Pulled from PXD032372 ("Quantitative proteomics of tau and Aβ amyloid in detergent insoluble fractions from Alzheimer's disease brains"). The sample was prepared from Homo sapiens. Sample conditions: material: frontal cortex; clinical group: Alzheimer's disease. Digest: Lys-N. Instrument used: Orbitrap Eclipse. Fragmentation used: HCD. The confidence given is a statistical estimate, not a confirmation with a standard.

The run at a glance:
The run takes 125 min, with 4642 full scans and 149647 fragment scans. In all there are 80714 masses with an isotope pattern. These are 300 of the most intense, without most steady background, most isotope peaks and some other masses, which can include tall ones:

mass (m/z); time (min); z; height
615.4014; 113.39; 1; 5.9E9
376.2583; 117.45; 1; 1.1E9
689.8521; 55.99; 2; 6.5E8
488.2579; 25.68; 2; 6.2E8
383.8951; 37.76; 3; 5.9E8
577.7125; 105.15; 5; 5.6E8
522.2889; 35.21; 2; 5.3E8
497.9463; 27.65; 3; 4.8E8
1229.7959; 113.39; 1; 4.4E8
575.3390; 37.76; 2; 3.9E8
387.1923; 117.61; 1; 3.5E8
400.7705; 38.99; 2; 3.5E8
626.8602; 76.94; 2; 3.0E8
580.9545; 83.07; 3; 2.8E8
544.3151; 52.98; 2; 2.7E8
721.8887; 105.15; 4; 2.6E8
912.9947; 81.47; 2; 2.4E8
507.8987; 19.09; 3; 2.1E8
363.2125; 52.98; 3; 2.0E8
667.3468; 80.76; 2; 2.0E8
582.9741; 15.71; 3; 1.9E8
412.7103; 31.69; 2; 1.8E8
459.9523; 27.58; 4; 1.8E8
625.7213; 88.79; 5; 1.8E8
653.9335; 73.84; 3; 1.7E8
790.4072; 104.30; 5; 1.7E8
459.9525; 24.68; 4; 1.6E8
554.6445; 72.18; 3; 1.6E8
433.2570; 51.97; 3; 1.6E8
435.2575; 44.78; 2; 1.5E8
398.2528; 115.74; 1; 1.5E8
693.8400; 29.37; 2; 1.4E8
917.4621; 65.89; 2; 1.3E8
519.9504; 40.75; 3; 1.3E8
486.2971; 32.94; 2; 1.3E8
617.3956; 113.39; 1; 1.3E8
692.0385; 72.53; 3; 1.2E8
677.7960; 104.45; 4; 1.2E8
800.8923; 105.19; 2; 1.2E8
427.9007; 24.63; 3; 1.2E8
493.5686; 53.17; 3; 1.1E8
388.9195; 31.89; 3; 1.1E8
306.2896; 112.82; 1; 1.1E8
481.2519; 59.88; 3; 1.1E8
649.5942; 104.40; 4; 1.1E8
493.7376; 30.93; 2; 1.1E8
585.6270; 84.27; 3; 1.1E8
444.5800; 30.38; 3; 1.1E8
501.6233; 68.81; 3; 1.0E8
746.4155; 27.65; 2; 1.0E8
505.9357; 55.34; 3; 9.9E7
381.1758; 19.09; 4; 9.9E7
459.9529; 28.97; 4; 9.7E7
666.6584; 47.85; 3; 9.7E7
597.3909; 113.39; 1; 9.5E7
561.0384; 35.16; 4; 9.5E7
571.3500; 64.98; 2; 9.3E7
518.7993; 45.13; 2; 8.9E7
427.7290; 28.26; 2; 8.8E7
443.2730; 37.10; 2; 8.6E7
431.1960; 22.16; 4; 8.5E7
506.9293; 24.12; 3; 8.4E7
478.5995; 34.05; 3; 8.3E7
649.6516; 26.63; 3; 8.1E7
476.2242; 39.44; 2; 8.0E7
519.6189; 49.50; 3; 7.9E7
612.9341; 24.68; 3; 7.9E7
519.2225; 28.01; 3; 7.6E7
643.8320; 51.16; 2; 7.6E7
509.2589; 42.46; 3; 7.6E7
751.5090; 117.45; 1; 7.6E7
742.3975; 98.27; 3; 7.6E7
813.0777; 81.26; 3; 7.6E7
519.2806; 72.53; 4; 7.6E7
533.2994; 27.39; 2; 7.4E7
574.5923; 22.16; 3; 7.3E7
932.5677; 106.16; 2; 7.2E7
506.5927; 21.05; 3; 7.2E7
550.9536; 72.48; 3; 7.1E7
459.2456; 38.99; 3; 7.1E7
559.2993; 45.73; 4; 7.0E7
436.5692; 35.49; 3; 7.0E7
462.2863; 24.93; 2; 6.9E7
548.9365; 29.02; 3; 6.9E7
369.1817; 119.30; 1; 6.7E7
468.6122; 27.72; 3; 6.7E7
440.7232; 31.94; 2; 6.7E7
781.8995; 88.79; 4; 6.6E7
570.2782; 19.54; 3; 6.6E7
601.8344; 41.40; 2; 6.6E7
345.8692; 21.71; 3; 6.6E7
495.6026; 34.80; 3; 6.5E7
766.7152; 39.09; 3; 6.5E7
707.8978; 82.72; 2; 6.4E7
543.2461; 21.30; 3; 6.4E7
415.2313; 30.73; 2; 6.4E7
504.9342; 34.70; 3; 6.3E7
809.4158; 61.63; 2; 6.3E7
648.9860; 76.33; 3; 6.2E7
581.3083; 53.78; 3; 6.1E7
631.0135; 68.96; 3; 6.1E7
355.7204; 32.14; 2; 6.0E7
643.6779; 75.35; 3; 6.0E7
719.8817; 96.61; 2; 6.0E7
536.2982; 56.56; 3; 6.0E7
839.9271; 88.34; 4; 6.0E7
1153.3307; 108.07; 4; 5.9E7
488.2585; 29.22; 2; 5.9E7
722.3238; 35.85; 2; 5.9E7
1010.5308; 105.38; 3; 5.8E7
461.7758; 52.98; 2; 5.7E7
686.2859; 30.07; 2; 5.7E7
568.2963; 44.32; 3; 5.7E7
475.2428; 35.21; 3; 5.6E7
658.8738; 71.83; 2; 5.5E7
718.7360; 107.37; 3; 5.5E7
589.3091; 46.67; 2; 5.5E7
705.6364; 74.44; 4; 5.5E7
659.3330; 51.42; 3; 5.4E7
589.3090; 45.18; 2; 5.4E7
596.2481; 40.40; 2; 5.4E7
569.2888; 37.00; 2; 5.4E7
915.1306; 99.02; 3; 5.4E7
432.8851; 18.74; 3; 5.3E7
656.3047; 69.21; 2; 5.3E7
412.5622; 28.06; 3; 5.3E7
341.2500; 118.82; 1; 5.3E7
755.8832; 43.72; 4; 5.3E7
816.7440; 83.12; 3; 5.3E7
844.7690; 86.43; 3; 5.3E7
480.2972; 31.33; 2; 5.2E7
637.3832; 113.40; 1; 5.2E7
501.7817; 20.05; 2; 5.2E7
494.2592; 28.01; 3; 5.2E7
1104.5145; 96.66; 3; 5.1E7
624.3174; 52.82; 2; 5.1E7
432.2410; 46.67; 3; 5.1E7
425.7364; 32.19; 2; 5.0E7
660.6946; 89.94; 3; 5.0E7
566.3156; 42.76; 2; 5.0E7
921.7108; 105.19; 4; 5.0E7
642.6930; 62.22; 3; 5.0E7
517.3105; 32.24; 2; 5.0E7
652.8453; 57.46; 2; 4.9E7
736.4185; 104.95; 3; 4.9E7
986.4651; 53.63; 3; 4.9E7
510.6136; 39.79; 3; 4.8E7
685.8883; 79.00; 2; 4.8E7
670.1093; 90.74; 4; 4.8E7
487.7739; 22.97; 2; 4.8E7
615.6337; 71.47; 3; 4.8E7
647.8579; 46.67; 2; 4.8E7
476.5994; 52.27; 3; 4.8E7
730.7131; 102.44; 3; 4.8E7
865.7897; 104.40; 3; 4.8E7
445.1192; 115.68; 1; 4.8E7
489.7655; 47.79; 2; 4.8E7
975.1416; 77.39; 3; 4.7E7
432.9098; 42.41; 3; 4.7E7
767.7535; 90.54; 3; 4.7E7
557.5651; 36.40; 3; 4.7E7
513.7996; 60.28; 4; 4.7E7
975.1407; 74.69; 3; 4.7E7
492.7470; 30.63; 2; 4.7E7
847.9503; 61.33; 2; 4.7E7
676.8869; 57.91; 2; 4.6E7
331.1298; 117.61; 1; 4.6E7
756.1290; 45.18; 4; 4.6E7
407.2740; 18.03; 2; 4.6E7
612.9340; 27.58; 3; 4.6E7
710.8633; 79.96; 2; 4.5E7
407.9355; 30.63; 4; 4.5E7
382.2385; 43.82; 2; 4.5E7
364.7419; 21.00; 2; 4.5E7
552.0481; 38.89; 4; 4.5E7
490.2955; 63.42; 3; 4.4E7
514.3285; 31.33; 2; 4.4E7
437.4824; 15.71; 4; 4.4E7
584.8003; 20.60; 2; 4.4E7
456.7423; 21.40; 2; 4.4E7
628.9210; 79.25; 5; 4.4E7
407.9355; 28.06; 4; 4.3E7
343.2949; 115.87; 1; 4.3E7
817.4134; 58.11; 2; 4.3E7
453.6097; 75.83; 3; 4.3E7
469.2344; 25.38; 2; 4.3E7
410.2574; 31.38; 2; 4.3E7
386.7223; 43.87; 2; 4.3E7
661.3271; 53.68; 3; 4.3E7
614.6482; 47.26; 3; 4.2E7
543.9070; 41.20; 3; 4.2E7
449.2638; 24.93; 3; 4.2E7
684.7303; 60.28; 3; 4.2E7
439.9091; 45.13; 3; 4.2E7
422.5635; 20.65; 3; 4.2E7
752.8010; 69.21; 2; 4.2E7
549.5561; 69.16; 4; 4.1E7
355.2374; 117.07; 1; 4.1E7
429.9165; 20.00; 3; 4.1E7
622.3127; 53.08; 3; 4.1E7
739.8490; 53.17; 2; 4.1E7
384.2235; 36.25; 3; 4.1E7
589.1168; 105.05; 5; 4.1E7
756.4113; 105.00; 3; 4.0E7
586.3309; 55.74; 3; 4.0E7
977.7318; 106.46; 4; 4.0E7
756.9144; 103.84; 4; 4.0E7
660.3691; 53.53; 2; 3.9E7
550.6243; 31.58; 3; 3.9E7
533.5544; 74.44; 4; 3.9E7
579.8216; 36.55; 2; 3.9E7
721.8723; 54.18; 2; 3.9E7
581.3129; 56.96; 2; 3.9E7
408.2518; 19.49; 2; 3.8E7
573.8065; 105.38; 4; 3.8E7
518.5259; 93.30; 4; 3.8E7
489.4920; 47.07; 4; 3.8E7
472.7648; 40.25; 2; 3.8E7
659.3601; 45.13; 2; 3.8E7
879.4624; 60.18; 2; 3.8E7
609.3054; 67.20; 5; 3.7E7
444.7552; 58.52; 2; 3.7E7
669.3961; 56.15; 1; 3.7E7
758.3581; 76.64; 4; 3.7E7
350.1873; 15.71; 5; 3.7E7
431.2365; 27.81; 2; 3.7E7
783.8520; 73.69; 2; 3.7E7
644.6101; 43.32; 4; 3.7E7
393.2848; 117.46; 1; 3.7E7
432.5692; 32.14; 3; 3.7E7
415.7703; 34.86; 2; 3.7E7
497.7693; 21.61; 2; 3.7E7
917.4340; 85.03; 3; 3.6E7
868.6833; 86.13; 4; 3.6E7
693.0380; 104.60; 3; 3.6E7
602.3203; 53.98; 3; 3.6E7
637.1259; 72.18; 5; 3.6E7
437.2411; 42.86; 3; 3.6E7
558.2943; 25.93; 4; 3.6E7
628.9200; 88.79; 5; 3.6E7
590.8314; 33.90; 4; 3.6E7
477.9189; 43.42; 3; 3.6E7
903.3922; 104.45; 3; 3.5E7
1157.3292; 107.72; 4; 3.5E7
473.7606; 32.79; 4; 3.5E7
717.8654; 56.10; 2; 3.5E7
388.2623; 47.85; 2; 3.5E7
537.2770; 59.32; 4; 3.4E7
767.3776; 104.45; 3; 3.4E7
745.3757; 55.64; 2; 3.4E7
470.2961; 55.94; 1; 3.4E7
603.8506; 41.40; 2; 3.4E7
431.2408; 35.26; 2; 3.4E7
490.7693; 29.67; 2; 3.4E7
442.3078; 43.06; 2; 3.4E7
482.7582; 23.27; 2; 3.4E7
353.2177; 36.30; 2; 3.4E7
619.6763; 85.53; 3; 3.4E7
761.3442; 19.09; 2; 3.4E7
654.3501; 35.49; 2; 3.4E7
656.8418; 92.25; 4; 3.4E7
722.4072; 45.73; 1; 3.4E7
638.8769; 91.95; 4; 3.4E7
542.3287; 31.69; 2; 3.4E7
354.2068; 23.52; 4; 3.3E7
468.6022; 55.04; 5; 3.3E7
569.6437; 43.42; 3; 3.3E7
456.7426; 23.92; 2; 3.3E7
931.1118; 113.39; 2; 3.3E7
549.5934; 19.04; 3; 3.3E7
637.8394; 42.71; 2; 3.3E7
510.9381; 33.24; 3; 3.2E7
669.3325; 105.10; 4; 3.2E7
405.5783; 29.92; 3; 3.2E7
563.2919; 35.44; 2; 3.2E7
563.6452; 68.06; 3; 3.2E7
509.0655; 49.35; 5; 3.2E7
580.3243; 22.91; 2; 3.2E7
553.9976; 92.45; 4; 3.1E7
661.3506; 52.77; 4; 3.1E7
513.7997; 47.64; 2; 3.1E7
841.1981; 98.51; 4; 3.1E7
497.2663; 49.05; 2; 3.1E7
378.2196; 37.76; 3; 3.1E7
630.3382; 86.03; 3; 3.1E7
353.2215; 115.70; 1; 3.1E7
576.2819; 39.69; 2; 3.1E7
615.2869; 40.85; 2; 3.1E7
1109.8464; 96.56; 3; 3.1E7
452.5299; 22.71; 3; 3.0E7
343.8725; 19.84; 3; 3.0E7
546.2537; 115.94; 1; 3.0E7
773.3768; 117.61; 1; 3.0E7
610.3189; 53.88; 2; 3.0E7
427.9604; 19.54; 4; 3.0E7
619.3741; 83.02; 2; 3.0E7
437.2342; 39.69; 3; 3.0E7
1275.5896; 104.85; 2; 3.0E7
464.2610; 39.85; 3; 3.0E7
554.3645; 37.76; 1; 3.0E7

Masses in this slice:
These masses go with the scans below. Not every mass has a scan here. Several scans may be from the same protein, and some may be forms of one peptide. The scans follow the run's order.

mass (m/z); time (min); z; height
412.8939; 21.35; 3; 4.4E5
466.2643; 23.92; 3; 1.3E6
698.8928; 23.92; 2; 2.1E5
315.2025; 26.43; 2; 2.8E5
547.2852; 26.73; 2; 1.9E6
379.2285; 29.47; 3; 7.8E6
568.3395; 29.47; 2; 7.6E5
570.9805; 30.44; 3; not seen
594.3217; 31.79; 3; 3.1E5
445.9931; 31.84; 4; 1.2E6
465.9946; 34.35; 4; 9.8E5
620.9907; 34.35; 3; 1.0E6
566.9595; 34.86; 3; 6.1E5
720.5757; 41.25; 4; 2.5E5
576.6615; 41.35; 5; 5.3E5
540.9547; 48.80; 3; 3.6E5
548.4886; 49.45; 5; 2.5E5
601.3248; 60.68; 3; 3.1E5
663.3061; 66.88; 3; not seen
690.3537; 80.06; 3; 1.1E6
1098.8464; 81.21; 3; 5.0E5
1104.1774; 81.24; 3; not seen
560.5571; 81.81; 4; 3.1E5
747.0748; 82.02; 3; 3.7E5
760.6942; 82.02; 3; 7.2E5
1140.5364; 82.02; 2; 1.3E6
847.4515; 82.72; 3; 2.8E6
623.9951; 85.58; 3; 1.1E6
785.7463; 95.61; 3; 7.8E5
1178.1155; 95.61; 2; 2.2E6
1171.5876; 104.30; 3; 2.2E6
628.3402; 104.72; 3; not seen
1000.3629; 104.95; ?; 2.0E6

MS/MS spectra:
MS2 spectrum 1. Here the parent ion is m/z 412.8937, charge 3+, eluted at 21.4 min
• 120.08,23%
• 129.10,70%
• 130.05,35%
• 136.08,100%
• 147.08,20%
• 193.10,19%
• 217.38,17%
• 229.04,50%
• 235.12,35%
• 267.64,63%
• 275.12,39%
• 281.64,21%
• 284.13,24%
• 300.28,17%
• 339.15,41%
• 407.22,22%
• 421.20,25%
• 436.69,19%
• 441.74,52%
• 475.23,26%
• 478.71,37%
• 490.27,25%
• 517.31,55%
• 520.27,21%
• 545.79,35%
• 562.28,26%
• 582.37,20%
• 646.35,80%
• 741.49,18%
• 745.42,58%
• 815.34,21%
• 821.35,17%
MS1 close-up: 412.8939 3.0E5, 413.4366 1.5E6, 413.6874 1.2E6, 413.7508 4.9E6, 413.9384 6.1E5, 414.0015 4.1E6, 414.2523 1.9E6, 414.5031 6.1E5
Peak assignments:
m/z 646.35: y5
m/z 745.42: y6
m/z 517.31: y4
m/z 441.74: y7++
m/z 545.79: y9-H2O++
m/z 475.23: b4-NH3
m/z 490.27: y8++
m/z 407.22: precursor-NH3+++
Ranking:
1) KEPHVEQITR - 0.99

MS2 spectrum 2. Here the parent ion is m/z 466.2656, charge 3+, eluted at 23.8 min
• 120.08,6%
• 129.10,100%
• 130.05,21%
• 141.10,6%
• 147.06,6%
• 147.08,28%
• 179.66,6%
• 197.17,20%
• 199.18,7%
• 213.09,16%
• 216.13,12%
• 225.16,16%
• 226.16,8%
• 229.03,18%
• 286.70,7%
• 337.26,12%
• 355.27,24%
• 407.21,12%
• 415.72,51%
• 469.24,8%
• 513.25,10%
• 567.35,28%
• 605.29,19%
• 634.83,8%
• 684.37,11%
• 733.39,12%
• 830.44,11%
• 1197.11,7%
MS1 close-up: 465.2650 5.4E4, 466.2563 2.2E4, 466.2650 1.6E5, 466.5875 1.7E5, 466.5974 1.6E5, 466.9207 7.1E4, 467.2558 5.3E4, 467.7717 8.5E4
Peak assignments:
m/z 415.72: y7++
m/z 567.35: b5
m/z 147.08: y1
m/z 355.27: b3
m/z 130.05: y1-NH3
m/z 605.29: y5
m/z 225.16: b2-NH3
m/z 213.09: PD internal
m/z 407.21: y7-NH3++
m/z 337.26: b3-H2O
m/z 733.39: y6
m/z 216.13: SK internal
m/z 830.44: y7
m/z 513.25: y9-NH3++
m/z 226.16: PK internal
m/z 469.24: PKNE internal
Ranking:
1) KLIPDPKNESKQ - 0.90

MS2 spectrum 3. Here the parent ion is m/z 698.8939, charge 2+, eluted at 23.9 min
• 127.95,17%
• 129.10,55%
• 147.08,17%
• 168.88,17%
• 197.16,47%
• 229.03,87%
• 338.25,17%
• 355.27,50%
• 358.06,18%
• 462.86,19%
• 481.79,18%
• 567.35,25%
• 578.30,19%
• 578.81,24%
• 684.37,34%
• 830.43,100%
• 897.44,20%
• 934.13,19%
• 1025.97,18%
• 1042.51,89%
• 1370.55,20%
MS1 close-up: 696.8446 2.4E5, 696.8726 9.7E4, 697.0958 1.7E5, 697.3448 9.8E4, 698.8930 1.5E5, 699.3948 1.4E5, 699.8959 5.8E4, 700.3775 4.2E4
The same neutral mass as scan 2, in a different charge state and at about the same time. Shared peaks include scan 2's b3, b5, y1 and y7.
Peak assignments:
m/z 830.43: y7
m/z 1042.51: y9
m/z 355.27: b3
m/z 567.35: b5
m/z 578.81: y10++ isotope
m/z 578.30: y10++
m/z 147.08: y1
Ranking:
1) KLIPDPKNESKQ - 0.90

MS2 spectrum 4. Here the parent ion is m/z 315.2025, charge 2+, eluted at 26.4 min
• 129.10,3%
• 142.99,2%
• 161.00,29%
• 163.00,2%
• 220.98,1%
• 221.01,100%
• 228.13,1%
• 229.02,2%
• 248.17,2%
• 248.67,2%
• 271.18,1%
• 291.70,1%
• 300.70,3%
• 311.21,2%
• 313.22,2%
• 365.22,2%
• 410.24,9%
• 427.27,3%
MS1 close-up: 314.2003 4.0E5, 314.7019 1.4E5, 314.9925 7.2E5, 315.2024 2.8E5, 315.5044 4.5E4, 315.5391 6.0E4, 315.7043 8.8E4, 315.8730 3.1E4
Peak assignments: no ion series assigned
Ranking: unidentified

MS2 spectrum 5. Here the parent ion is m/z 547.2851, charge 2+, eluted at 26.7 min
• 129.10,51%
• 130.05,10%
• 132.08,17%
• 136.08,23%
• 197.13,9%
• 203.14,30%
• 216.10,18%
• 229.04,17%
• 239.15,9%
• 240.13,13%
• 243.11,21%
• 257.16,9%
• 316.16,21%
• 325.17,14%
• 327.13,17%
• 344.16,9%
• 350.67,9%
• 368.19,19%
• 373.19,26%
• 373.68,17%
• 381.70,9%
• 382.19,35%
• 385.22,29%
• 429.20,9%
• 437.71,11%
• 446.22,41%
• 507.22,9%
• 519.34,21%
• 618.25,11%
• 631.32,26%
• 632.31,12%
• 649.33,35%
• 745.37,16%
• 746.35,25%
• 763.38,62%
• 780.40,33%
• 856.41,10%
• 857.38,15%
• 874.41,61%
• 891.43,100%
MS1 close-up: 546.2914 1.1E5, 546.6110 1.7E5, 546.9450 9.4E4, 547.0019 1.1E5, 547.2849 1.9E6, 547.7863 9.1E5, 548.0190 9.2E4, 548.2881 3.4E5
Peak assignments:
m/z 891.43: b7
m/z 763.38: b6
m/z 874.41: b7-NH3
m/z 446.22: b7++
m/z 382.19: b6++
m/z 649.33: b5
m/z 203.14: y2
m/z 385.22: b3
m/z 373.19: b6-H2O++
m/z 631.32: b5-H2O
m/z 746.35: b6-NH3
m/z 136.08: imm Y
m/z 243.11: NQ internal
m/z 316.16: b5-H2O++
m/z 368.19: b3-NH3
m/z 216.10: TN internal
m/z 373.68: b6-NH3++
m/z 745.37: b6-H2O
m/z 325.17: b5++
m/z 240.13: b2-NH3
m/z 632.31: b5-NH3
m/z 437.71: b7-NH3++
m/z 507.22: QYTN internal
m/z 239.15: b2-H2O
m/z 344.16: TNQ internal
m/z 257.16: b2
Ranking:
1) KQQYTNQLA - 0.99

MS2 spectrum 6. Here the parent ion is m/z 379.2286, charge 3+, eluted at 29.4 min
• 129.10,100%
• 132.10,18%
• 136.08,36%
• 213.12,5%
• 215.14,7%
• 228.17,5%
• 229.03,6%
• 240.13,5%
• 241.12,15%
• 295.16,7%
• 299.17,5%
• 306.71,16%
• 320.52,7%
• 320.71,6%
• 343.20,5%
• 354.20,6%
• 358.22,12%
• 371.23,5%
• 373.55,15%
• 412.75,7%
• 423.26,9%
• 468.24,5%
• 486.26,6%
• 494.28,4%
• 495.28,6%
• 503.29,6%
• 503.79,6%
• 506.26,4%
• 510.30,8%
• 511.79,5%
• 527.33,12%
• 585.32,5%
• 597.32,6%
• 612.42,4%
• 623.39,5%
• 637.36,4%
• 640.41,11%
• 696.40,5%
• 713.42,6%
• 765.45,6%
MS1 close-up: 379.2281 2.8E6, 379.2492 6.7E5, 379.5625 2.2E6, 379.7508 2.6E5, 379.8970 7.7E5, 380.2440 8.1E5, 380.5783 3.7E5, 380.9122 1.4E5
Peak assignments:
m/z 136.08: imm Y
m/z 132.10: y1
m/z 241.12: b2-NH3
m/z 373.55: precursor-NH3+++
m/z 423.26: y3
m/z 412.75: b7-NH3++
m/z 295.16: y2
m/z 713.42: b6
m/z 486.26: EIKD internal
m/z 597.32: b5-NH3
m/z 765.45: y6
m/z 354.20: b3-NH3
m/z 495.28: y8-H2O++
m/z 240.13: b2-H2O
m/z 299.17: b5-NH3++
m/z 371.23: b3
m/z 696.40: b6-NH3
m/z 343.20: KDV internal
m/z 494.28: b8-NH3++
m/z 637.36: y5
m/z 506.26: DVKY internal
Ranking:
1) KEIKDVKYL - 0.99

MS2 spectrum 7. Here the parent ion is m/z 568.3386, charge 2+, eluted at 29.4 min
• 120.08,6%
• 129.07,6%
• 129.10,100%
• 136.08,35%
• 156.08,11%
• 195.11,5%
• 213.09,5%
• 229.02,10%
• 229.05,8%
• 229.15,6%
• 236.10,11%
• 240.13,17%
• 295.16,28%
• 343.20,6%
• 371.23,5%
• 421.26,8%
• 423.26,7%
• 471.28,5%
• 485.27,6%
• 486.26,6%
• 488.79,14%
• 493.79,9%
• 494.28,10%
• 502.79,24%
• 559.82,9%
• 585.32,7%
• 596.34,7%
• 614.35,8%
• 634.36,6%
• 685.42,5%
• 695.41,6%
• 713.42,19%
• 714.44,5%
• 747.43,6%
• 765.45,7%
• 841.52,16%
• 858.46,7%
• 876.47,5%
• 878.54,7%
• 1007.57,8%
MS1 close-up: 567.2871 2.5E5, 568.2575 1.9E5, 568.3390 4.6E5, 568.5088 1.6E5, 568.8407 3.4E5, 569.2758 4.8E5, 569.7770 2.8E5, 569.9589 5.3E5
The same neutral mass as scan 6, in a different charge state and at about the same time. The peaks in common include scan 6's b3, b6, y2, y3 and y6.
Peak assignments:
m/z 136.08: imm Y
m/z 295.16: y2
m/z 502.79: b8++
m/z 713.42: b6
m/z 240.13: b2-H2O
m/z 841.52: b7
m/z 494.28: b8-NH3++
m/z 493.79: b8-H2O++
m/z 559.82: precursor-NH3++
m/z 1007.57: y8
m/z 421.26: b7++
m/z 614.35: b5
m/z 765.45: y6
m/z 878.54: y7
m/z 596.34: b5-H2O
m/z 423.26: y3
m/z 343.20: KDV internal
m/z 695.41: b6-H2O
m/z 747.43: y6-H2O
m/z 371.23: b3
m/z 685.42: a6
Ranking:
1) KEIKDVKYL - 0.99

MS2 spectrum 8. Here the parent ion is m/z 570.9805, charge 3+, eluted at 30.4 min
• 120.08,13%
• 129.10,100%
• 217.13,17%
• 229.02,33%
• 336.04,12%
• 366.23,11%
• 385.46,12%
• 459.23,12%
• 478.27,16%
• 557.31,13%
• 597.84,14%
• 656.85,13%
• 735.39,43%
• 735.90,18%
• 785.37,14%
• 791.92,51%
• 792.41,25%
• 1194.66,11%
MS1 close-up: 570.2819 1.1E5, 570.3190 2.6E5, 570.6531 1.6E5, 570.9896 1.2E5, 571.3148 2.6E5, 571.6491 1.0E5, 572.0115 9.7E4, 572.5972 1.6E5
Peak assignments:
m/z 129.10: y1-H2O
m/z 791.92: y14++
m/z 735.39: y6
m/z 792.41: y7
m/z 120.08: imm F
Ranking:
1) KIKSTFVDGLLAC[Carbamidomethyl]MK - 0.60

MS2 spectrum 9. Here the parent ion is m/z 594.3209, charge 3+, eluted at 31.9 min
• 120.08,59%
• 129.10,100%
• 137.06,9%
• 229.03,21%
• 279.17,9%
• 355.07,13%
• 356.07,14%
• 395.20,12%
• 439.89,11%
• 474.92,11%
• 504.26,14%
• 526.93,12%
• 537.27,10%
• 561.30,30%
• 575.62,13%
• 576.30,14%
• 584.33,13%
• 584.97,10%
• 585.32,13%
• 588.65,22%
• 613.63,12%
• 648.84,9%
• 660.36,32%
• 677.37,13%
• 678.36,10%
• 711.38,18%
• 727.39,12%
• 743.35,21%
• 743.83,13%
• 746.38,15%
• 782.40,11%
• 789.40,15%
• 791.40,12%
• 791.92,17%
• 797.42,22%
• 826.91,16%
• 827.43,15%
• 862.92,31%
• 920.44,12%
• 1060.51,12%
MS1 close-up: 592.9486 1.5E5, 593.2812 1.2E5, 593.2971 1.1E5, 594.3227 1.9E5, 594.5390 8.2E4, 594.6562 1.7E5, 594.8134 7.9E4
Peak assignments:
m/z 660.36: y6
m/z 561.30: y5
m/z 588.65: precursor-NH3+++
m/z 797.42: y7
m/z 743.35: b7
m/z 584.33: y10++
m/z 677.37: y12++
m/z 791.40: y14++
m/z 782.40: y14-H2O++
Ranking:
1) KAEVADEKLHVTVRDA - 0.90

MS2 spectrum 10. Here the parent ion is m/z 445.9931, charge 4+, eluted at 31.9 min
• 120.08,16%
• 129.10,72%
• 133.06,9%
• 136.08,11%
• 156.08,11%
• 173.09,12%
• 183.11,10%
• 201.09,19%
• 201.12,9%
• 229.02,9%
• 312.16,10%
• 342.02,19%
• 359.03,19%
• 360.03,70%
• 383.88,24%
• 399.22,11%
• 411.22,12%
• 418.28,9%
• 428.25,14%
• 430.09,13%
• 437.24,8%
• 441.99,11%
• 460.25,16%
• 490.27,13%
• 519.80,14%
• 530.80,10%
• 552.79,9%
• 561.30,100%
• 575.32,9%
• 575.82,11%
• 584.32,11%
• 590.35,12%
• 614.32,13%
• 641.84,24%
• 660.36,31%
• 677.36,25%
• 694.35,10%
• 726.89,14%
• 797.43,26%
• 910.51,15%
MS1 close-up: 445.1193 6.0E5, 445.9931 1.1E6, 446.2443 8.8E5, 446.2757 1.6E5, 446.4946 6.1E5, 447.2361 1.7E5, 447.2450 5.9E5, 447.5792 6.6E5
The same neutral mass as scan 9, in a different charge state and at about the same time. Recurring here: scan 9's y5, y6, y7, y10++ and y12++.
Peak assignments:
m/z 561.30: y5
m/z 660.36: y6
m/z 797.43: y7
m/z 677.36: y12++
m/z 641.84: y11++
m/z 201.09: AE internal
m/z 460.25: y4
m/z 910.51: y8
m/z 428.25: b4
m/z 519.80: y9++
m/z 726.89: y13++
m/z 614.32: b6
m/z 173.09: AE-CO internal
m/z 411.22: b4-NH3
m/z 575.82: y10-NH3++
m/z 584.32: y10++
m/z 399.22: y7++
m/z 183.11: b2-NH3
m/z 312.16: b3-NH3
m/z 201.12: VT internal
m/z 575.32: y10-H2O++
m/z 552.79: b10-NH3++
Ranking:
1) KAEVADEKLHVTVRDA - 0.99

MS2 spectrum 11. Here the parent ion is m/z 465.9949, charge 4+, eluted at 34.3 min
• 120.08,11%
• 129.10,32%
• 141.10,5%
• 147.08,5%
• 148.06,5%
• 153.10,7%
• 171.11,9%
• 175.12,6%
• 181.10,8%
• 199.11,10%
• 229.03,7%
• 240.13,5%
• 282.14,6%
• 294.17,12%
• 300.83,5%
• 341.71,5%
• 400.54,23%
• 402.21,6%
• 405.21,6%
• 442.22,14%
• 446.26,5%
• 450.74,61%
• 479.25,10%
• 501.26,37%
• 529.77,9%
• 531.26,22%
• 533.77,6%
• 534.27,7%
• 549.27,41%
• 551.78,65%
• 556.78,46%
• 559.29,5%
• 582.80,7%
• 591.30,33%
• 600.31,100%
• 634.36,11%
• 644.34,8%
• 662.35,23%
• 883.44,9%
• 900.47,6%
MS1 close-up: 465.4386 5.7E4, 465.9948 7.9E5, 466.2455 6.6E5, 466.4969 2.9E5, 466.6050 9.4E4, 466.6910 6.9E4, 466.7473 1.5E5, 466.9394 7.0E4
Peak assignments:
m/z 600.31: y10++
m/z 551.78: y9++
m/z 450.74: y7++
m/z 549.27: b5
m/z 501.26: y8++
m/z 591.30: y10-H2O++
m/z 400.54: y10+++
m/z 662.35: b6
m/z 531.26: b5-H2O
m/z 442.22: y7-NH3++
m/z 294.17: y4++
m/z 120.08: imm F
m/z 199.11: PT internal
m/z 171.11: PT-CO internal
m/z 529.77: b10++
m/z 883.44: y7-NH3
m/z 181.10: PT-H2O internal
m/z 644.34: b6-H2O
m/z 402.21: y6++
m/z 175.12: y1
m/z 900.47: y7
m/z 405.21: b3
m/z 300.83: y7+++
m/z 240.13: b2-H2O
Ranking:
1) KEFGSLPTTPSEQRQR - 0.99

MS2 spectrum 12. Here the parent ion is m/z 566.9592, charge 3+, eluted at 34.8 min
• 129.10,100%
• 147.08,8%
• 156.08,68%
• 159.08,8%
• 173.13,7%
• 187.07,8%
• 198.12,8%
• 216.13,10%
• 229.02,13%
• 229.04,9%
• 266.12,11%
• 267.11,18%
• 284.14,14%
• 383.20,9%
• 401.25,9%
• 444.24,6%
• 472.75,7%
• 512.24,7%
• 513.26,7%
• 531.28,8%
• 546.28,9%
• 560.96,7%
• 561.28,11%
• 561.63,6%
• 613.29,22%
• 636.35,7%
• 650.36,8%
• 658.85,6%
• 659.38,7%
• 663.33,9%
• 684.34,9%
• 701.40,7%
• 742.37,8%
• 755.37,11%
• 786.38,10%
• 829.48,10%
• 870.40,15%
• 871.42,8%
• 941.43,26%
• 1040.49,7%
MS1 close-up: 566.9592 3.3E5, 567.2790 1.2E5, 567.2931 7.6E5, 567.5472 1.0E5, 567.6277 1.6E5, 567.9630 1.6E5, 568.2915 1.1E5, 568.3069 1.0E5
Peak assignments:
m/z 156.08: y1
m/z 941.43: y9
m/z 613.29: y5
m/z 267.11: y2-NH3
m/z 870.40: y8
m/z 284.14: y2
m/z 266.12: y2-H2O
m/z 561.28: precursor-NH3+++
m/z 755.37: y7
m/z 829.48: b8
m/z 216.13: b2
m/z 684.34: y6
m/z 383.20: y3
m/z 198.12: b2-H2O
m/z 187.07: AD internal
m/z 742.37: y14++
m/z 159.08: AD-CO internal
m/z 531.28: b5
m/z 513.26: b5-H2O
m/z 1040.49: y10
m/z 659.38: b6
m/z 472.75: b9++
m/z 512.24: y4
m/z 560.96: precursor-H2O+++
m/z 444.24: b4
m/z 658.85: b13++
Ranking:
1) KSIDSKVADAATEVQH - 0.99

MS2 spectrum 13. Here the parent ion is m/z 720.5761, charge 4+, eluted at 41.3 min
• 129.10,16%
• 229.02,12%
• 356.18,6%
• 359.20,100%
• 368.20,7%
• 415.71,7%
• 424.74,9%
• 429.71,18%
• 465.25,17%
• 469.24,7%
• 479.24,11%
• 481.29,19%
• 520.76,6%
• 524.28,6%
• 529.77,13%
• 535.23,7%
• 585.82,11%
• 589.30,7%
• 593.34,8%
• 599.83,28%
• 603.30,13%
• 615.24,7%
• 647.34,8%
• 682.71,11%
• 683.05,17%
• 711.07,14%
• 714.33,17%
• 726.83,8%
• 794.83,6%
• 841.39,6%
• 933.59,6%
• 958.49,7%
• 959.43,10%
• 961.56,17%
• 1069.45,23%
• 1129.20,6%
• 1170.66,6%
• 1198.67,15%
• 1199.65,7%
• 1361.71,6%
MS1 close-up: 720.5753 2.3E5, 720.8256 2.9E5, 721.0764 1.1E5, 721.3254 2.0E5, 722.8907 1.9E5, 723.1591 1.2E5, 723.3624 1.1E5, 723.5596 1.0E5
Peak assignments:
m/z 359.20: y3
m/z 429.71: b6++
m/z 714.33: y14++
m/z 529.77: b8++
m/z 603.30: b9++
m/z 479.24: b7++
m/z 959.43: y9
m/z 726.83: b11++
m/z 469.24: PGADK internal
m/z 841.39: b6-NH3
m/z 356.18: b5++
m/z 520.76: b8-H2O++
Ranking:
1) KRC[Carbamidomethyl]HEFVTFSC[Carbamidomethyl]PGADKGPDTDDPRS - 0.90

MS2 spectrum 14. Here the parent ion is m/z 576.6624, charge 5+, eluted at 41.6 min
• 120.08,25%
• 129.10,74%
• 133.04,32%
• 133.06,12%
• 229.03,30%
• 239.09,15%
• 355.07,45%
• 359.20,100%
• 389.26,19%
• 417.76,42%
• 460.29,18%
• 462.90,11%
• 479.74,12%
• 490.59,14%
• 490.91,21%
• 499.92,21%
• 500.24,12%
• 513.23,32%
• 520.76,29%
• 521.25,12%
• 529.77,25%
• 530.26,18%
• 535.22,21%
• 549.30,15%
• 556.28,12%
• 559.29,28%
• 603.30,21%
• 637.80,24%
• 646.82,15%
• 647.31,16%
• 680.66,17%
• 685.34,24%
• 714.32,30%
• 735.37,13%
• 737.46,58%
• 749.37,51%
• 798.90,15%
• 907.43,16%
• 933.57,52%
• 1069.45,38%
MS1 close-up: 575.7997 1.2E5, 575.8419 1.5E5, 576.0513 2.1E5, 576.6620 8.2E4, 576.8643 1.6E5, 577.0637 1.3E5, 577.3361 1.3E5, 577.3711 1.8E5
Same neutral mass as scan 13, in a different charge state and at about the same time. Shared peaks include that scan's b8++, b9++, y3 and y14++.
Peak assignments:
m/z 359.20: y3
m/z 133.04: imm C(cam)
m/z 714.32: y14++
m/z 520.76: b8-H2O++
m/z 529.77: b8++
m/z 120.08: imm F
m/z 637.80: b10-H2O++
m/z 603.30: b9++
m/z 646.82: b10++
m/z 521.25: b8-NH3++
Ranking:
1) KRC[Carbamidomethyl]HEFVTFSC[Carbamidomethyl]PGADKGPDTDDPRS - 0.60

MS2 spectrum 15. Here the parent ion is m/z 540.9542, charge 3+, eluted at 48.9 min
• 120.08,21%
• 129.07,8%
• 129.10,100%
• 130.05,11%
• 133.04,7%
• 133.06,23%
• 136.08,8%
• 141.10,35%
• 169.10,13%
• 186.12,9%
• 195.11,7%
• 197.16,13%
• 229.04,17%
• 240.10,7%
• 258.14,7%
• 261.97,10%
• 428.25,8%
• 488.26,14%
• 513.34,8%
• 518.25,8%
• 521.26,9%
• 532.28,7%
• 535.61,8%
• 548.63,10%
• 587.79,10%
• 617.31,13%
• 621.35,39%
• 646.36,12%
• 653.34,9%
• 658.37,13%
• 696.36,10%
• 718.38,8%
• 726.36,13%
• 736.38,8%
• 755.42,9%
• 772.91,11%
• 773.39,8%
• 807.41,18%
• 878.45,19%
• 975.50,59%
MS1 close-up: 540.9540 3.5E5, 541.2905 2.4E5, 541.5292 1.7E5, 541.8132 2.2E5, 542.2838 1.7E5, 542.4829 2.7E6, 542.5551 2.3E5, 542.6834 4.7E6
Peak assignments:
m/z 975.50: y8
m/z 621.35: y4
m/z 120.08: imm F
m/z 878.45: y7
m/z 807.41: y6
m/z 488.26: y8++
m/z 646.36: b6
m/z 186.12: b1
m/z 518.25: b5
m/z 736.38: y5
m/z 718.38: y13++
Ranking:
1) [Carbamidomethyl]-KTSGSKPAADIRWF - 0.35
2) K[Carbamidomethyl]TSGSKPAADIRWF - 0.10
3) KTSGSK[Carbamidomethyl]PAADIRWF - 0.10

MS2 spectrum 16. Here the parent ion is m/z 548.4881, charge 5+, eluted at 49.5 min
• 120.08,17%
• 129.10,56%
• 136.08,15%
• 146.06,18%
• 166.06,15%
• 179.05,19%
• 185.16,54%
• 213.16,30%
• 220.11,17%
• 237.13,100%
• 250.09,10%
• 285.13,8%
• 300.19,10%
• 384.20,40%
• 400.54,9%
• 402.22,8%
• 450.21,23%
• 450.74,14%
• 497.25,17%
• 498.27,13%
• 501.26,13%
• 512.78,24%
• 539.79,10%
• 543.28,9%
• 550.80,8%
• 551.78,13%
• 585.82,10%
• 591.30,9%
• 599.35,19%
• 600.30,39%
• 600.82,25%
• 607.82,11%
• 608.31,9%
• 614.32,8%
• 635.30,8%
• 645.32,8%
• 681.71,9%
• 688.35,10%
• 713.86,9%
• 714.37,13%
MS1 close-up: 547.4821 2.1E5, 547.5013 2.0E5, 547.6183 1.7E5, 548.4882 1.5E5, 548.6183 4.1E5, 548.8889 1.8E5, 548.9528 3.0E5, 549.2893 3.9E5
Relative to scan 11, this peptide measures about 877.45 Da heavier. Shared peaks include that scan's y6++, y7++, y8++, y9++, y10++ and y10+++.
Peak assignments:
m/z 600.30: y10++
m/z 120.08: imm F
m/z 136.08: imm Y
m/z 450.74: y7++
m/z 714.37: b12++ isotope
m/z 501.26: y8++
m/z 551.78: y9++
m/z 400.54: y10+++
m/z 713.86: b12++
m/z 543.28: y9-NH3++
m/z 591.30: y10-H2O++
m/z 402.22: y6++
Ranking:
1) KETDKYIKEFGSLPTTPSEQRQR - 0.90

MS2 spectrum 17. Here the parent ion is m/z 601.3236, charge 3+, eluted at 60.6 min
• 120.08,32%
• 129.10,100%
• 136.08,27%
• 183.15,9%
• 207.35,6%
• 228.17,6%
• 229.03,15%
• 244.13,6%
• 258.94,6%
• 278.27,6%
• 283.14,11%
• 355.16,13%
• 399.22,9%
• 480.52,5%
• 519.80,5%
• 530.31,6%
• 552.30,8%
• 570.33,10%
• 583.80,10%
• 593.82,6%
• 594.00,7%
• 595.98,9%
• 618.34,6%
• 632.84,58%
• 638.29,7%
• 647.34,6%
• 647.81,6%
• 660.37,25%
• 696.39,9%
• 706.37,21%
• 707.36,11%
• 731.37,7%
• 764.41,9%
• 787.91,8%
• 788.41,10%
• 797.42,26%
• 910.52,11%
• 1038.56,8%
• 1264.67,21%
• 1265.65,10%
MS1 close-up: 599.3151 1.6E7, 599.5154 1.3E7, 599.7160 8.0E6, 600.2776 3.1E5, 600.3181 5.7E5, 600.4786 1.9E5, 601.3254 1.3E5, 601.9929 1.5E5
Peak assignments:
m/z 632.84: y11++
m/z 120.08: imm F
m/z 136.08: imm Y
m/z 797.42: y7
m/z 660.37: y6
m/z 706.37: y12++
m/z 1264.67: y11
m/z 355.16: PEQ internal
m/z 910.52: y8
m/z 788.41: y13++ isotope
m/z 764.41: b6
m/z 399.22: y7++
m/z 787.91: y13++
m/z 1038.56: y9
m/z 228.17: b2
m/z 618.34: b5-NH3
m/z 519.80: y9++
Ranking:
1) KVYFPEQIHDVVRAT - 0.99

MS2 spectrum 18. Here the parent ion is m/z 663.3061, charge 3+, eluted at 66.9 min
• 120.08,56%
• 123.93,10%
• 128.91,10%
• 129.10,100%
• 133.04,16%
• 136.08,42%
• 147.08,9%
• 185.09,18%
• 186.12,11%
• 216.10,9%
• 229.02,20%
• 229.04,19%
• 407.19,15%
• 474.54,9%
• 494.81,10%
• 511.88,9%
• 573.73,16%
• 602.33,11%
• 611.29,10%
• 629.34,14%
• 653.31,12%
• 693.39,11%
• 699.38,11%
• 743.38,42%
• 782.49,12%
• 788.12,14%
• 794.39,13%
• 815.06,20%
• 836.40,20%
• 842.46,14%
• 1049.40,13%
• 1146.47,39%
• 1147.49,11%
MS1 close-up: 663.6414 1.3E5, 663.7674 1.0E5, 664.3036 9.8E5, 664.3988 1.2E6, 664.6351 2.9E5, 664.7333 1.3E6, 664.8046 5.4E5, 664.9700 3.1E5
Peak assignments:
m/z 120.08: b2-H2O++
m/z 743.38: b6
m/z 1146.47: y10
m/z 573.73: y10++
m/z 133.04: imm C(cam)
m/z 842.46: b7
m/z 629.34: b5
m/z 1049.40: y9
Ranking:
1) KQC[Carbamidomethyl]VINVPSLC[Carbamidomethyl]GMDHTE - 0.90

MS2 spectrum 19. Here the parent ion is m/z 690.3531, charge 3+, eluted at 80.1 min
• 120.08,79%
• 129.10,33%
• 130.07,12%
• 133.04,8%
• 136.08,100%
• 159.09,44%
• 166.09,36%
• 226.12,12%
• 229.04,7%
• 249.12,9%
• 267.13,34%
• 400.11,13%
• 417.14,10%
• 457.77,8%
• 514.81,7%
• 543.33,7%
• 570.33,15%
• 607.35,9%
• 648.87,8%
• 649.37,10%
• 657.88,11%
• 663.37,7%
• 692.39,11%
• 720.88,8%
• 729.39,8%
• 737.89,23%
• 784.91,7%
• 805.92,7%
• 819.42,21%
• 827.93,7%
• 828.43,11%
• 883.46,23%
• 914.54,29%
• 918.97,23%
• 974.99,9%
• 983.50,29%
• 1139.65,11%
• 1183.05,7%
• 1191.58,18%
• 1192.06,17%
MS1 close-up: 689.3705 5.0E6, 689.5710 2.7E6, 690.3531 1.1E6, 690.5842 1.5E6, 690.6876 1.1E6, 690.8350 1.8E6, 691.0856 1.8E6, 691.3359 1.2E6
Peak assignments:
m/z 120.08: imm F
m/z 159.09: imm W
m/z 166.09: y1
m/z 267.13: y2
m/z 914.54: b8
m/z 819.42: b14-H2O++
m/z 570.33: b10++
m/z 226.12: PQ internal
m/z 828.43: b14++
m/z 1139.65: b10
m/z 249.12: y2-H2O
m/z 457.77: b8++
m/z 663.37: b11++
m/z 784.91: b13++
Ranking:
1) KTIRSTLNPQWNESFTF - 0.90

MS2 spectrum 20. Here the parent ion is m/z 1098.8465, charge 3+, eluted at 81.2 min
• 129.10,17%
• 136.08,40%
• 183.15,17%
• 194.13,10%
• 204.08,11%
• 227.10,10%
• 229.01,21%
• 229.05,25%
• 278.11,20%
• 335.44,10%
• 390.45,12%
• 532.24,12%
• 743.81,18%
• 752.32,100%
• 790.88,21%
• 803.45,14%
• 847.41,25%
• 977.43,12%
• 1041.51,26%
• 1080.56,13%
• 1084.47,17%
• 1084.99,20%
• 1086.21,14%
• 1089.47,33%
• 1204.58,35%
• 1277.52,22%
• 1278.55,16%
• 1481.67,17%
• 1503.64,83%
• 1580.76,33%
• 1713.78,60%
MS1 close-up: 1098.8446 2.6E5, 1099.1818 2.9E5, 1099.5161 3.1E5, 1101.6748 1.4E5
Peak assignments:
m/z 752.32: y13++
m/z 1503.64: y13
m/z 1713.78: y15
m/z 136.08: imm Y
m/z 1204.58: b10
m/z 1580.76: b13
m/z 1041.51: b9
m/z 847.41: y7
m/z 1277.52: y11
m/z 790.88: b13++
m/z 278.11: YN internal
m/z 743.81: y13-NH3++
m/z 1481.67: b12
m/z 227.10: PE internal
Ranking:
1) KLLNQEEGEYYNVPIPEGDEEGNMELRQ via the M+1 peak - 0.90

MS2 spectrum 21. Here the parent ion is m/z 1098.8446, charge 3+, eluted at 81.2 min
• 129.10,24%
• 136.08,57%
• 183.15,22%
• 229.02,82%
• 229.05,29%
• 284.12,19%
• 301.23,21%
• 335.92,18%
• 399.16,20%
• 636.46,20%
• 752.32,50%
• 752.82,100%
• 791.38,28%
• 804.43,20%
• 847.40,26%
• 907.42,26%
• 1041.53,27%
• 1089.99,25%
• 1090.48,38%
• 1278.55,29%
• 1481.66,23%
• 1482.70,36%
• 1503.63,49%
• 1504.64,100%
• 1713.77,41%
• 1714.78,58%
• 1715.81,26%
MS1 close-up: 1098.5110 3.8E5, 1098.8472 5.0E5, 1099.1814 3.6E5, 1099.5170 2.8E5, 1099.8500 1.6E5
Peak assignments:
m/z 1504.64: y13
m/z 752.82: y13++
m/z 1714.78: y15
m/z 136.08: imm Y
m/z 1278.55: y11
m/z 791.38: y6
m/z 1041.53: b9
m/z 907.42: y16++
m/z 399.16: PEGD internal
Ranking:
1) KLLNQEEGEYYNVPIPEGDEEGN[Deamidated]MELRQ - 0.40
2) KLLNQEEGEYYNVPIPEGDEEGNMELRQ[Deamidated] - 0.15

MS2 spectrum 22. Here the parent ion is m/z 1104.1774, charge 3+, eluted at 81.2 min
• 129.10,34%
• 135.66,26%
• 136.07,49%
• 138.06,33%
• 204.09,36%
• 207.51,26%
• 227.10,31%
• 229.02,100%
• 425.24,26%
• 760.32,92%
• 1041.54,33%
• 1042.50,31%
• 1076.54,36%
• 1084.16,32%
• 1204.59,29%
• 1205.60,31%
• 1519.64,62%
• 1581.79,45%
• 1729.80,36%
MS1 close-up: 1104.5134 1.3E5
Peak assignments:
m/z 760.32: y13++
m/z 1519.64: y13
m/z 136.07: imm Y
m/z 1729.80: y15
m/z 1041.54: b9
m/z 1205.60: b10 isotope
m/z 1204.59: b10
Ranking:
1) KLLNQEEGEYYNVPIPEGDEEGNM[Oxidation]ELRQ via the M+1 peak - 0.55

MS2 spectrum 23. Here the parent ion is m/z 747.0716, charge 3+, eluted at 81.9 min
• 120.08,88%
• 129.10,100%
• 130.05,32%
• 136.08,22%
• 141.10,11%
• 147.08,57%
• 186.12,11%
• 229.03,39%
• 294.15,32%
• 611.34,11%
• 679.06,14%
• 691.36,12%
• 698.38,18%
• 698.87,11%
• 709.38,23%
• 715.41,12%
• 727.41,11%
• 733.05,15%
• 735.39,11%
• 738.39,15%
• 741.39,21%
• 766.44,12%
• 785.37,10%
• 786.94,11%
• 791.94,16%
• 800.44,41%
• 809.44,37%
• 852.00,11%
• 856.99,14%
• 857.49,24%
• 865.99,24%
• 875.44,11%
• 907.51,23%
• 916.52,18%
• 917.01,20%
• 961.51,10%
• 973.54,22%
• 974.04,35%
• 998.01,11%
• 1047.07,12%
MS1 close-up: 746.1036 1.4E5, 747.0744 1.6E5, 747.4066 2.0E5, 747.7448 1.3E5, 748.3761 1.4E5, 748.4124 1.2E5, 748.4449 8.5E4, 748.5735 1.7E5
Peak assignments:
m/z 120.08: imm F
m/z 147.08: y1
m/z 800.44: b14-H2O++
m/z 809.44: b14++
m/z 974.04: b17++ isotope
m/z 130.05: y1-NH3
m/z 294.15: y2
m/z 857.49: b15-NH3++
m/z 865.99: b15++
m/z 907.51: b16-H2O++
m/z 973.54: b17++
m/z 741.39: precursor-NH3+++
m/z 916.52: b16++
m/z 856.99: b15-H2O++
m/z 715.41: b12++
m/z 1047.07: b18++
Ranking:
1) KIQKDRLVAEFTTSLTNFQ - 0.90

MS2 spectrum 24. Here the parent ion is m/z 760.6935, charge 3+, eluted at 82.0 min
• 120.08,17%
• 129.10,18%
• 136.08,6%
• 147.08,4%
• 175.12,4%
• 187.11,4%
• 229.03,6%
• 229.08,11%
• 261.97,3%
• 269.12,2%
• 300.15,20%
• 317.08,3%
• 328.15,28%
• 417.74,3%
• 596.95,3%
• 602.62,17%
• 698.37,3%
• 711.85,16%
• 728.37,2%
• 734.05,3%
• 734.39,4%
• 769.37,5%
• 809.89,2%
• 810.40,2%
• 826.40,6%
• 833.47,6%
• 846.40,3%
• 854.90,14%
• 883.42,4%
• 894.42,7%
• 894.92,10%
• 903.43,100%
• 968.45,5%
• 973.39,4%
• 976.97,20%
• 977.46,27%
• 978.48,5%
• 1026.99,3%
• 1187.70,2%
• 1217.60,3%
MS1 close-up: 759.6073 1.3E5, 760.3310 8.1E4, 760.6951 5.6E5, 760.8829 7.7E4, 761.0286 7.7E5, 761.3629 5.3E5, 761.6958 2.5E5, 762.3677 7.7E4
Peak assignments:
m/z 903.43: y17++
m/z 328.15: b3
m/z 977.46: y18++ isotope
m/z 976.97: y18++
m/z 300.15: a3
m/z 120.08: imm F
m/z 711.85: y13++
m/z 854.90: y16++
m/z 229.08: b2
m/z 894.92: y17-NH3++
m/z 894.42: y17-H2O++
m/z 833.47: y7
m/z 826.40: y15++
m/z 968.45: y18-NH3++
m/z 769.37: y14++
m/z 175.12: y1
m/z 846.40: y16-NH3++
m/z 1217.60: y11-NH3
m/z 269.12: PGN internal
Ranking:
1) [Acetyl]-ADVFPGNDSTASQDVANRFAR - 0.90

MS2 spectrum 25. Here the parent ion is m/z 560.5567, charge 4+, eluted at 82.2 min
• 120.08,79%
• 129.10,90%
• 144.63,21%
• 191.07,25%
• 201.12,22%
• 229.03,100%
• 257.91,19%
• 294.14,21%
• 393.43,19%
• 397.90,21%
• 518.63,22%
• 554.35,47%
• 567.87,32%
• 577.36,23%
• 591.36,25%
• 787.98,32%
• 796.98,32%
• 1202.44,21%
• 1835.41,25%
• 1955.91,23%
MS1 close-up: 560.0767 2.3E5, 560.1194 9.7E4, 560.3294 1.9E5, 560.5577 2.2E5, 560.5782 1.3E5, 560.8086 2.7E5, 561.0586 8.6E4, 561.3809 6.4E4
Peak assignments: no ion series assigned
Ranking: none found

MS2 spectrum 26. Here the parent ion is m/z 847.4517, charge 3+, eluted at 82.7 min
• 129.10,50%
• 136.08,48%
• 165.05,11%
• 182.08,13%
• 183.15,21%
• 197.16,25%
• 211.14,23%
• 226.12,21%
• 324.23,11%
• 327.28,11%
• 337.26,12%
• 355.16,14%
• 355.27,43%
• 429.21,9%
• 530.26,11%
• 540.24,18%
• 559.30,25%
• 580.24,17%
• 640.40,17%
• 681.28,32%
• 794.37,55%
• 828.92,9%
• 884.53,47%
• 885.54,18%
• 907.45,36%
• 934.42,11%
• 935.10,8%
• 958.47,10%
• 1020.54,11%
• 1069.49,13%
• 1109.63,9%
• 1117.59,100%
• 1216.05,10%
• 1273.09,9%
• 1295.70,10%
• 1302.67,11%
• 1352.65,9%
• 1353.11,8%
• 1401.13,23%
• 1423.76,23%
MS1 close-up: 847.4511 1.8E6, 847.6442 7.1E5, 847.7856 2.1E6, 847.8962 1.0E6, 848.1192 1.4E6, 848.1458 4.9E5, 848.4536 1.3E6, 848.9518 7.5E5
Peak assignments:
m/z 1117.59: y10
m/z 794.37: y7
m/z 884.53: b8
m/z 355.27: b3
m/z 907.45: y8
m/z 681.28: y6
m/z 559.30: y10++
m/z 211.14: IP internal
m/z 1423.76: b13
m/z 226.12: PQ internal
m/z 183.15: IP-CO internal
m/z 540.24: PQEGQ internal
m/z 640.40: b6
m/z 580.24: y5
m/z 355.16: PQE internal
m/z 337.26: b3-H2O
m/z 1302.67: y12
m/z 1020.54: y9
m/z 530.26: PSTPF internal
m/z 324.23: IIP internal
m/z 327.28: a3
m/z 1295.70: b12
m/z 828.92: y15++
m/z 1109.63: b10
Ranking:
1) KIIPSTPFPQEGQPLILTC[Carbamidomethyl]ESKG - 0.99

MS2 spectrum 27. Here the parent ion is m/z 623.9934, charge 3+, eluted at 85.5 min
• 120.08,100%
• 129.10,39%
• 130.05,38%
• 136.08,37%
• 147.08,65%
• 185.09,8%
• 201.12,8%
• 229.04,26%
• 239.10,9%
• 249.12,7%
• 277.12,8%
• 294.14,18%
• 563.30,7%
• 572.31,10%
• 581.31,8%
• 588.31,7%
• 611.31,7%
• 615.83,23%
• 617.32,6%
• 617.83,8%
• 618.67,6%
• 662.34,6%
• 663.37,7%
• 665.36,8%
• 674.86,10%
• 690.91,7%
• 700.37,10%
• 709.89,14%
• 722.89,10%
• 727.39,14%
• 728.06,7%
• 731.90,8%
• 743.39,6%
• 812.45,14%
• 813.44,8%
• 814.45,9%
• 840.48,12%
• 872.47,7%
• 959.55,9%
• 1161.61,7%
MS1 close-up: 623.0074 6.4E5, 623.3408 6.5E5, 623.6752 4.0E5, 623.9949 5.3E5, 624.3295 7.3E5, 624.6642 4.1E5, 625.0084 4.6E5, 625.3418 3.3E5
Relative to scan 23, the neutral mass is about 369.23 Da lighter. Shared peaks include scan 23's y1 and y2. Moved by the same mass, divided by the ion's charge: that scan's b16++ to 731.90 (b13++ here).
Peak assignments:
m/z 120.08: imm F
m/z 147.08: y1
m/z 130.05: y1-NH3
m/z 615.83: b11-H2O++
m/z 294.14: y2
m/z 812.45: b7
m/z 572.31: b10-H2O++
m/z 722.89: b13-H2O++
m/z 959.55: b8
m/z 277.12: y2-NH3
m/z 731.90: b13++
m/z 581.31: b10++
m/z 201.12: SL internal
m/z 1161.61: b10
m/z 249.12: FT internal
Ranking:
1) KDRLVAEFTTSLTNFQ - 0.90

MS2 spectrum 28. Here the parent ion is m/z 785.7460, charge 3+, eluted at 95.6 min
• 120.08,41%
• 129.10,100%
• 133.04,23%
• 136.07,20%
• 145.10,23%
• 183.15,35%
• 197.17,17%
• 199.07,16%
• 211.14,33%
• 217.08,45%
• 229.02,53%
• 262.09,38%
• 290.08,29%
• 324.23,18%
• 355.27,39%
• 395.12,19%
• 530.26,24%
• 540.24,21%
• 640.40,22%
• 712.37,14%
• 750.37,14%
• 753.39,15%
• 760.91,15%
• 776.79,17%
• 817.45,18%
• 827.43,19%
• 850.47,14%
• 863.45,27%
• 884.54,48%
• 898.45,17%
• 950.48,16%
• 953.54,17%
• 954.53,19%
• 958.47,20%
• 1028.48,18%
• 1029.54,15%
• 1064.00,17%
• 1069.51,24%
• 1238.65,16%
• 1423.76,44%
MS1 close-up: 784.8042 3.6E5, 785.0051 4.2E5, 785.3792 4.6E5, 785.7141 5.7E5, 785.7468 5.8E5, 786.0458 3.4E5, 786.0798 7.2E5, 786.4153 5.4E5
Against scan 26, this peptide measures about 185.12 Da lighter. Shared peaks include scan 26's b3, b6, b8 and b13. Moved by the same mass: that scan's y5 to 395.12 (y3 here).
Peak assignments:
m/z 884.54: b8
m/z 217.08: y2-H2O
m/z 1423.76: b13
m/z 120.08: imm F
m/z 355.27: b3
m/z 530.26: PSTPF internal
m/z 133.04: imm C(cam)
m/z 640.40: b6
m/z 540.24: PQEGQ internal
m/z 395.12: y3
m/z 817.45: b15++
m/z 324.23: IIP internal
m/z 760.91: b14++
m/z 712.37: b13++
Ranking:
1) KIIPSTPFPQEGQPLILTC[Carbamidomethyl]ES - 0.90

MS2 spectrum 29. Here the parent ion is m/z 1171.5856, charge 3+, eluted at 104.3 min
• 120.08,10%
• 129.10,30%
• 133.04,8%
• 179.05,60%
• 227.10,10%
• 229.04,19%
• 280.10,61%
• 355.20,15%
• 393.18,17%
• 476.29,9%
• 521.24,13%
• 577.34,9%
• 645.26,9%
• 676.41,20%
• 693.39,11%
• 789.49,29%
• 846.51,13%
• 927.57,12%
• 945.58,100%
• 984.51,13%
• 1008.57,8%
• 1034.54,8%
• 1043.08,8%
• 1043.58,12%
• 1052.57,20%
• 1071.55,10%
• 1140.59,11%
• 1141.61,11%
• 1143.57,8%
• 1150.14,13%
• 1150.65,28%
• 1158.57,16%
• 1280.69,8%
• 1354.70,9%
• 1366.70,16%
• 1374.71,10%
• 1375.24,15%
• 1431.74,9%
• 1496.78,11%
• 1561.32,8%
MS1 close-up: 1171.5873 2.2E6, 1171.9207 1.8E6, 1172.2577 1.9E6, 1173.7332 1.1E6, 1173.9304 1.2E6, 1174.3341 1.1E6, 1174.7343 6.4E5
Peak assignments:
m/z 945.58: b9
m/z 280.10: y2
m/z 179.05: y1
m/z 789.49: b7
m/z 1150.65: b22++
m/z 676.41: b6
m/z 1052.57: b20++
m/z 393.18: y3
m/z 1366.70: b26++
m/z 355.20: PEK internal
m/z 846.51: b8
m/z 521.24: y4
m/z 927.57: b9-H2O
m/z 1043.58: b20-H2O++
m/z 1141.61: b22-H2O++
m/z 1496.78: b28++
m/z 227.10: PE internal
m/z 120.08: imm F
m/z 476.29: b4
m/z 577.34: b5
m/z 1280.69: b24++
m/z 133.04: imm C(cam)
Ranking:
1) KAYLTVLGVPEKPQ[Deamidated]ISGFSSPVMEGDLM[Oxidation]QLTC[Carbamidomethyl] - 0.55
2) KAYLTVLGVPEKPQ[Deamidated]ISGFSSPVM[Oxidation]EGDLMQLTC[Carbamidomethyl] - 0.10
3) KAYLTVLGVPEKPQISGFSSPVMEGDLM[Oxidation]QLTC[Carbamidomethyl] via the M+1 peak - 0.10

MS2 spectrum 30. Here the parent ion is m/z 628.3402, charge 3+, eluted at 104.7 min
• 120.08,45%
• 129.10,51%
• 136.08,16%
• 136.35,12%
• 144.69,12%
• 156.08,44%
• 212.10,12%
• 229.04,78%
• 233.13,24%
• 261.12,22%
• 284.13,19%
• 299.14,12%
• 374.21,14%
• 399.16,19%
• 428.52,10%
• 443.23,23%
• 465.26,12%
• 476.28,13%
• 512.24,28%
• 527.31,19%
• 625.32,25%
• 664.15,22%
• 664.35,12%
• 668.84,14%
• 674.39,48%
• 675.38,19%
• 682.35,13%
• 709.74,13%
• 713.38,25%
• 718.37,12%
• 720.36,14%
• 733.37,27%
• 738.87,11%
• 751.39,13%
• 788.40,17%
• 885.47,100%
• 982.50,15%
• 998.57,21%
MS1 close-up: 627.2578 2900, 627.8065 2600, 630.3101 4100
Peak assignments:
m/z 885.47: b8
m/z 674.39: b6
m/z 120.08: imm F
m/z 156.08: y1
m/z 512.24: y5
m/z 233.13: PY-CO internal
m/z 443.23: y8++
m/z 261.12: PY internal
m/z 998.57: b9
m/z 527.31: b5
m/z 284.13: y3
m/z 399.16: y4
m/z 788.40: y7
m/z 136.08: imm Y
m/z 374.21: LPY internal
m/z 212.10: PN internal
Ranking:
1) KLGLDFPNLPYLIDGAH - 0.99

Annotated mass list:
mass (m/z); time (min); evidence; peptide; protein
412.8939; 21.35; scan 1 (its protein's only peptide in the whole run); KEPHVEQITR; THAP4 (rests on one peptide)
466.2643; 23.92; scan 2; KLIPDPKNESKQ; PRKCA
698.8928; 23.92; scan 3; KLIPDPKNESKQ; PRKCA
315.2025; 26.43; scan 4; unassigned; -
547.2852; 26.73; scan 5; KQQYTNQLA; STX7
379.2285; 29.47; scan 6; KEIKDVKYL; CADM2
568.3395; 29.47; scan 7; KEIKDVKYL; CADM2
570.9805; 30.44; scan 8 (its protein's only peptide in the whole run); KIKSTFVDGLLAC[Carbamidomethyl]MK (uncertain); POLN, if the peptide is right (rests on one peptide)
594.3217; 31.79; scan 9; KAEVADEKLHVTVRDA; PRKCA
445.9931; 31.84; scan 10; KAEVADEKLHVTVRDA; PRKCA
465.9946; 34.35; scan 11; KEFGSLPTTPSEQRQR; STX7
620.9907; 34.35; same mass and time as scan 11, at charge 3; KEFGSLPTTPSEQRQR; STX7
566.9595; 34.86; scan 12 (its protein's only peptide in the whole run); KSIDSKVADAATEVQH; CEP170 (rests on one peptide)
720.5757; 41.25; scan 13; KRC[Carbamidomethyl]HEFVTFSC[Carbamidomethyl]PGADKGPDTDDPRS; PRKCA
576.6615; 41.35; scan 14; KRC[Carbamidomethyl]HEFVTFSC[Carbamidomethyl]PGADKGPDTDDPRS (uncertain); PRKCA, if the peptide is right
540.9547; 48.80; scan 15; [Carbamidomethyl]-KTSGSKPAADIRWF (only a guess); CADM2, if the peptide is right
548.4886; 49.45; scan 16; KETDKYIKEFGSLPTTPSEQRQR; STX7
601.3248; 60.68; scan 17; KVYFPEQIHDVVRAT; NCEH1
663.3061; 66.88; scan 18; KQC[Carbamidomethyl]VINVPSLC[Carbamidomethyl]GMDHTE; PRKCA
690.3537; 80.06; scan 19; KTIRSTLNPQWNESFTF; PRKCA
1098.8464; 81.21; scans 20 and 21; KLLNQEEGEYYNVPIPEGDEEGNMELRQ via the M+1 peak; PRKCA
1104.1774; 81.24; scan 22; KLLNQEEGEYYNVPIPEGDEEGNM[Oxidation]ELRQ via the M+1 peak (uncertain); PRKCA, if the peptide is right
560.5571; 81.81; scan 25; unassigned; -
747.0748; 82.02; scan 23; KIQKDRLVAEFTTSLTNFQ; STX7
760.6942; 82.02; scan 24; [Acetyl]-ADVFPGNDSTASQDVANRFAR; PRKCA
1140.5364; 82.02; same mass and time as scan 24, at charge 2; [Acetyl]-ADVFPGNDSTASQDVANRFAR; PRKCA
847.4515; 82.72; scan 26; KIIPSTPFPQEGQPLILTC[Carbamidomethyl]ESKG; CADM2
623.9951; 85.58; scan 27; KDRLVAEFTTSLTNFQ; STX7
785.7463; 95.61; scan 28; KIIPSTPFPQEGQPLILTC[Carbamidomethyl]ES; CADM2
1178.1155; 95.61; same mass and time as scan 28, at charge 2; KIIPSTPFPQEGQPLILTC[Carbamidomethyl]ES; CADM2
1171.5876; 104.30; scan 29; KAYLTVLGVPEKPQ[Deamidated]ISGFSSPVMEGDLM[Oxidation]QLTC[Carbamidomethyl] (uncertain); CADM2, if the peptide is right
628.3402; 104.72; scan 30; KLGLDFPNLPYLIDGAH; GSTM5 (or a close relative)
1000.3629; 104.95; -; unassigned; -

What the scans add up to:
- Scans 2, 3, 9, 10, 13, 18, 19, 20 and 24: 7 peptides of Protein kinase C alpha type (PRKCA, P17252). These scans cover residues 2-22, 76-100, 141-157, 165-180, 199-210, 213-229 and 276-303 of its 672 residues. Scans 14, 21 and 22 may belong here too.
- Scans 5, 11, 16, 23 and 27: 5 peptides of Syntaxin-7 (STX7, O15400). These scans cover residues 55-105 of its 261 residues.
- Scans 6, 7, 26 and 28: 3 peptides of Cell adhesion molecule 2 (CADM2, Q8N3J6). These scans cover residues 164-172 and 230-252 of its 435 residues. Scans 15 and 29 may belong here too.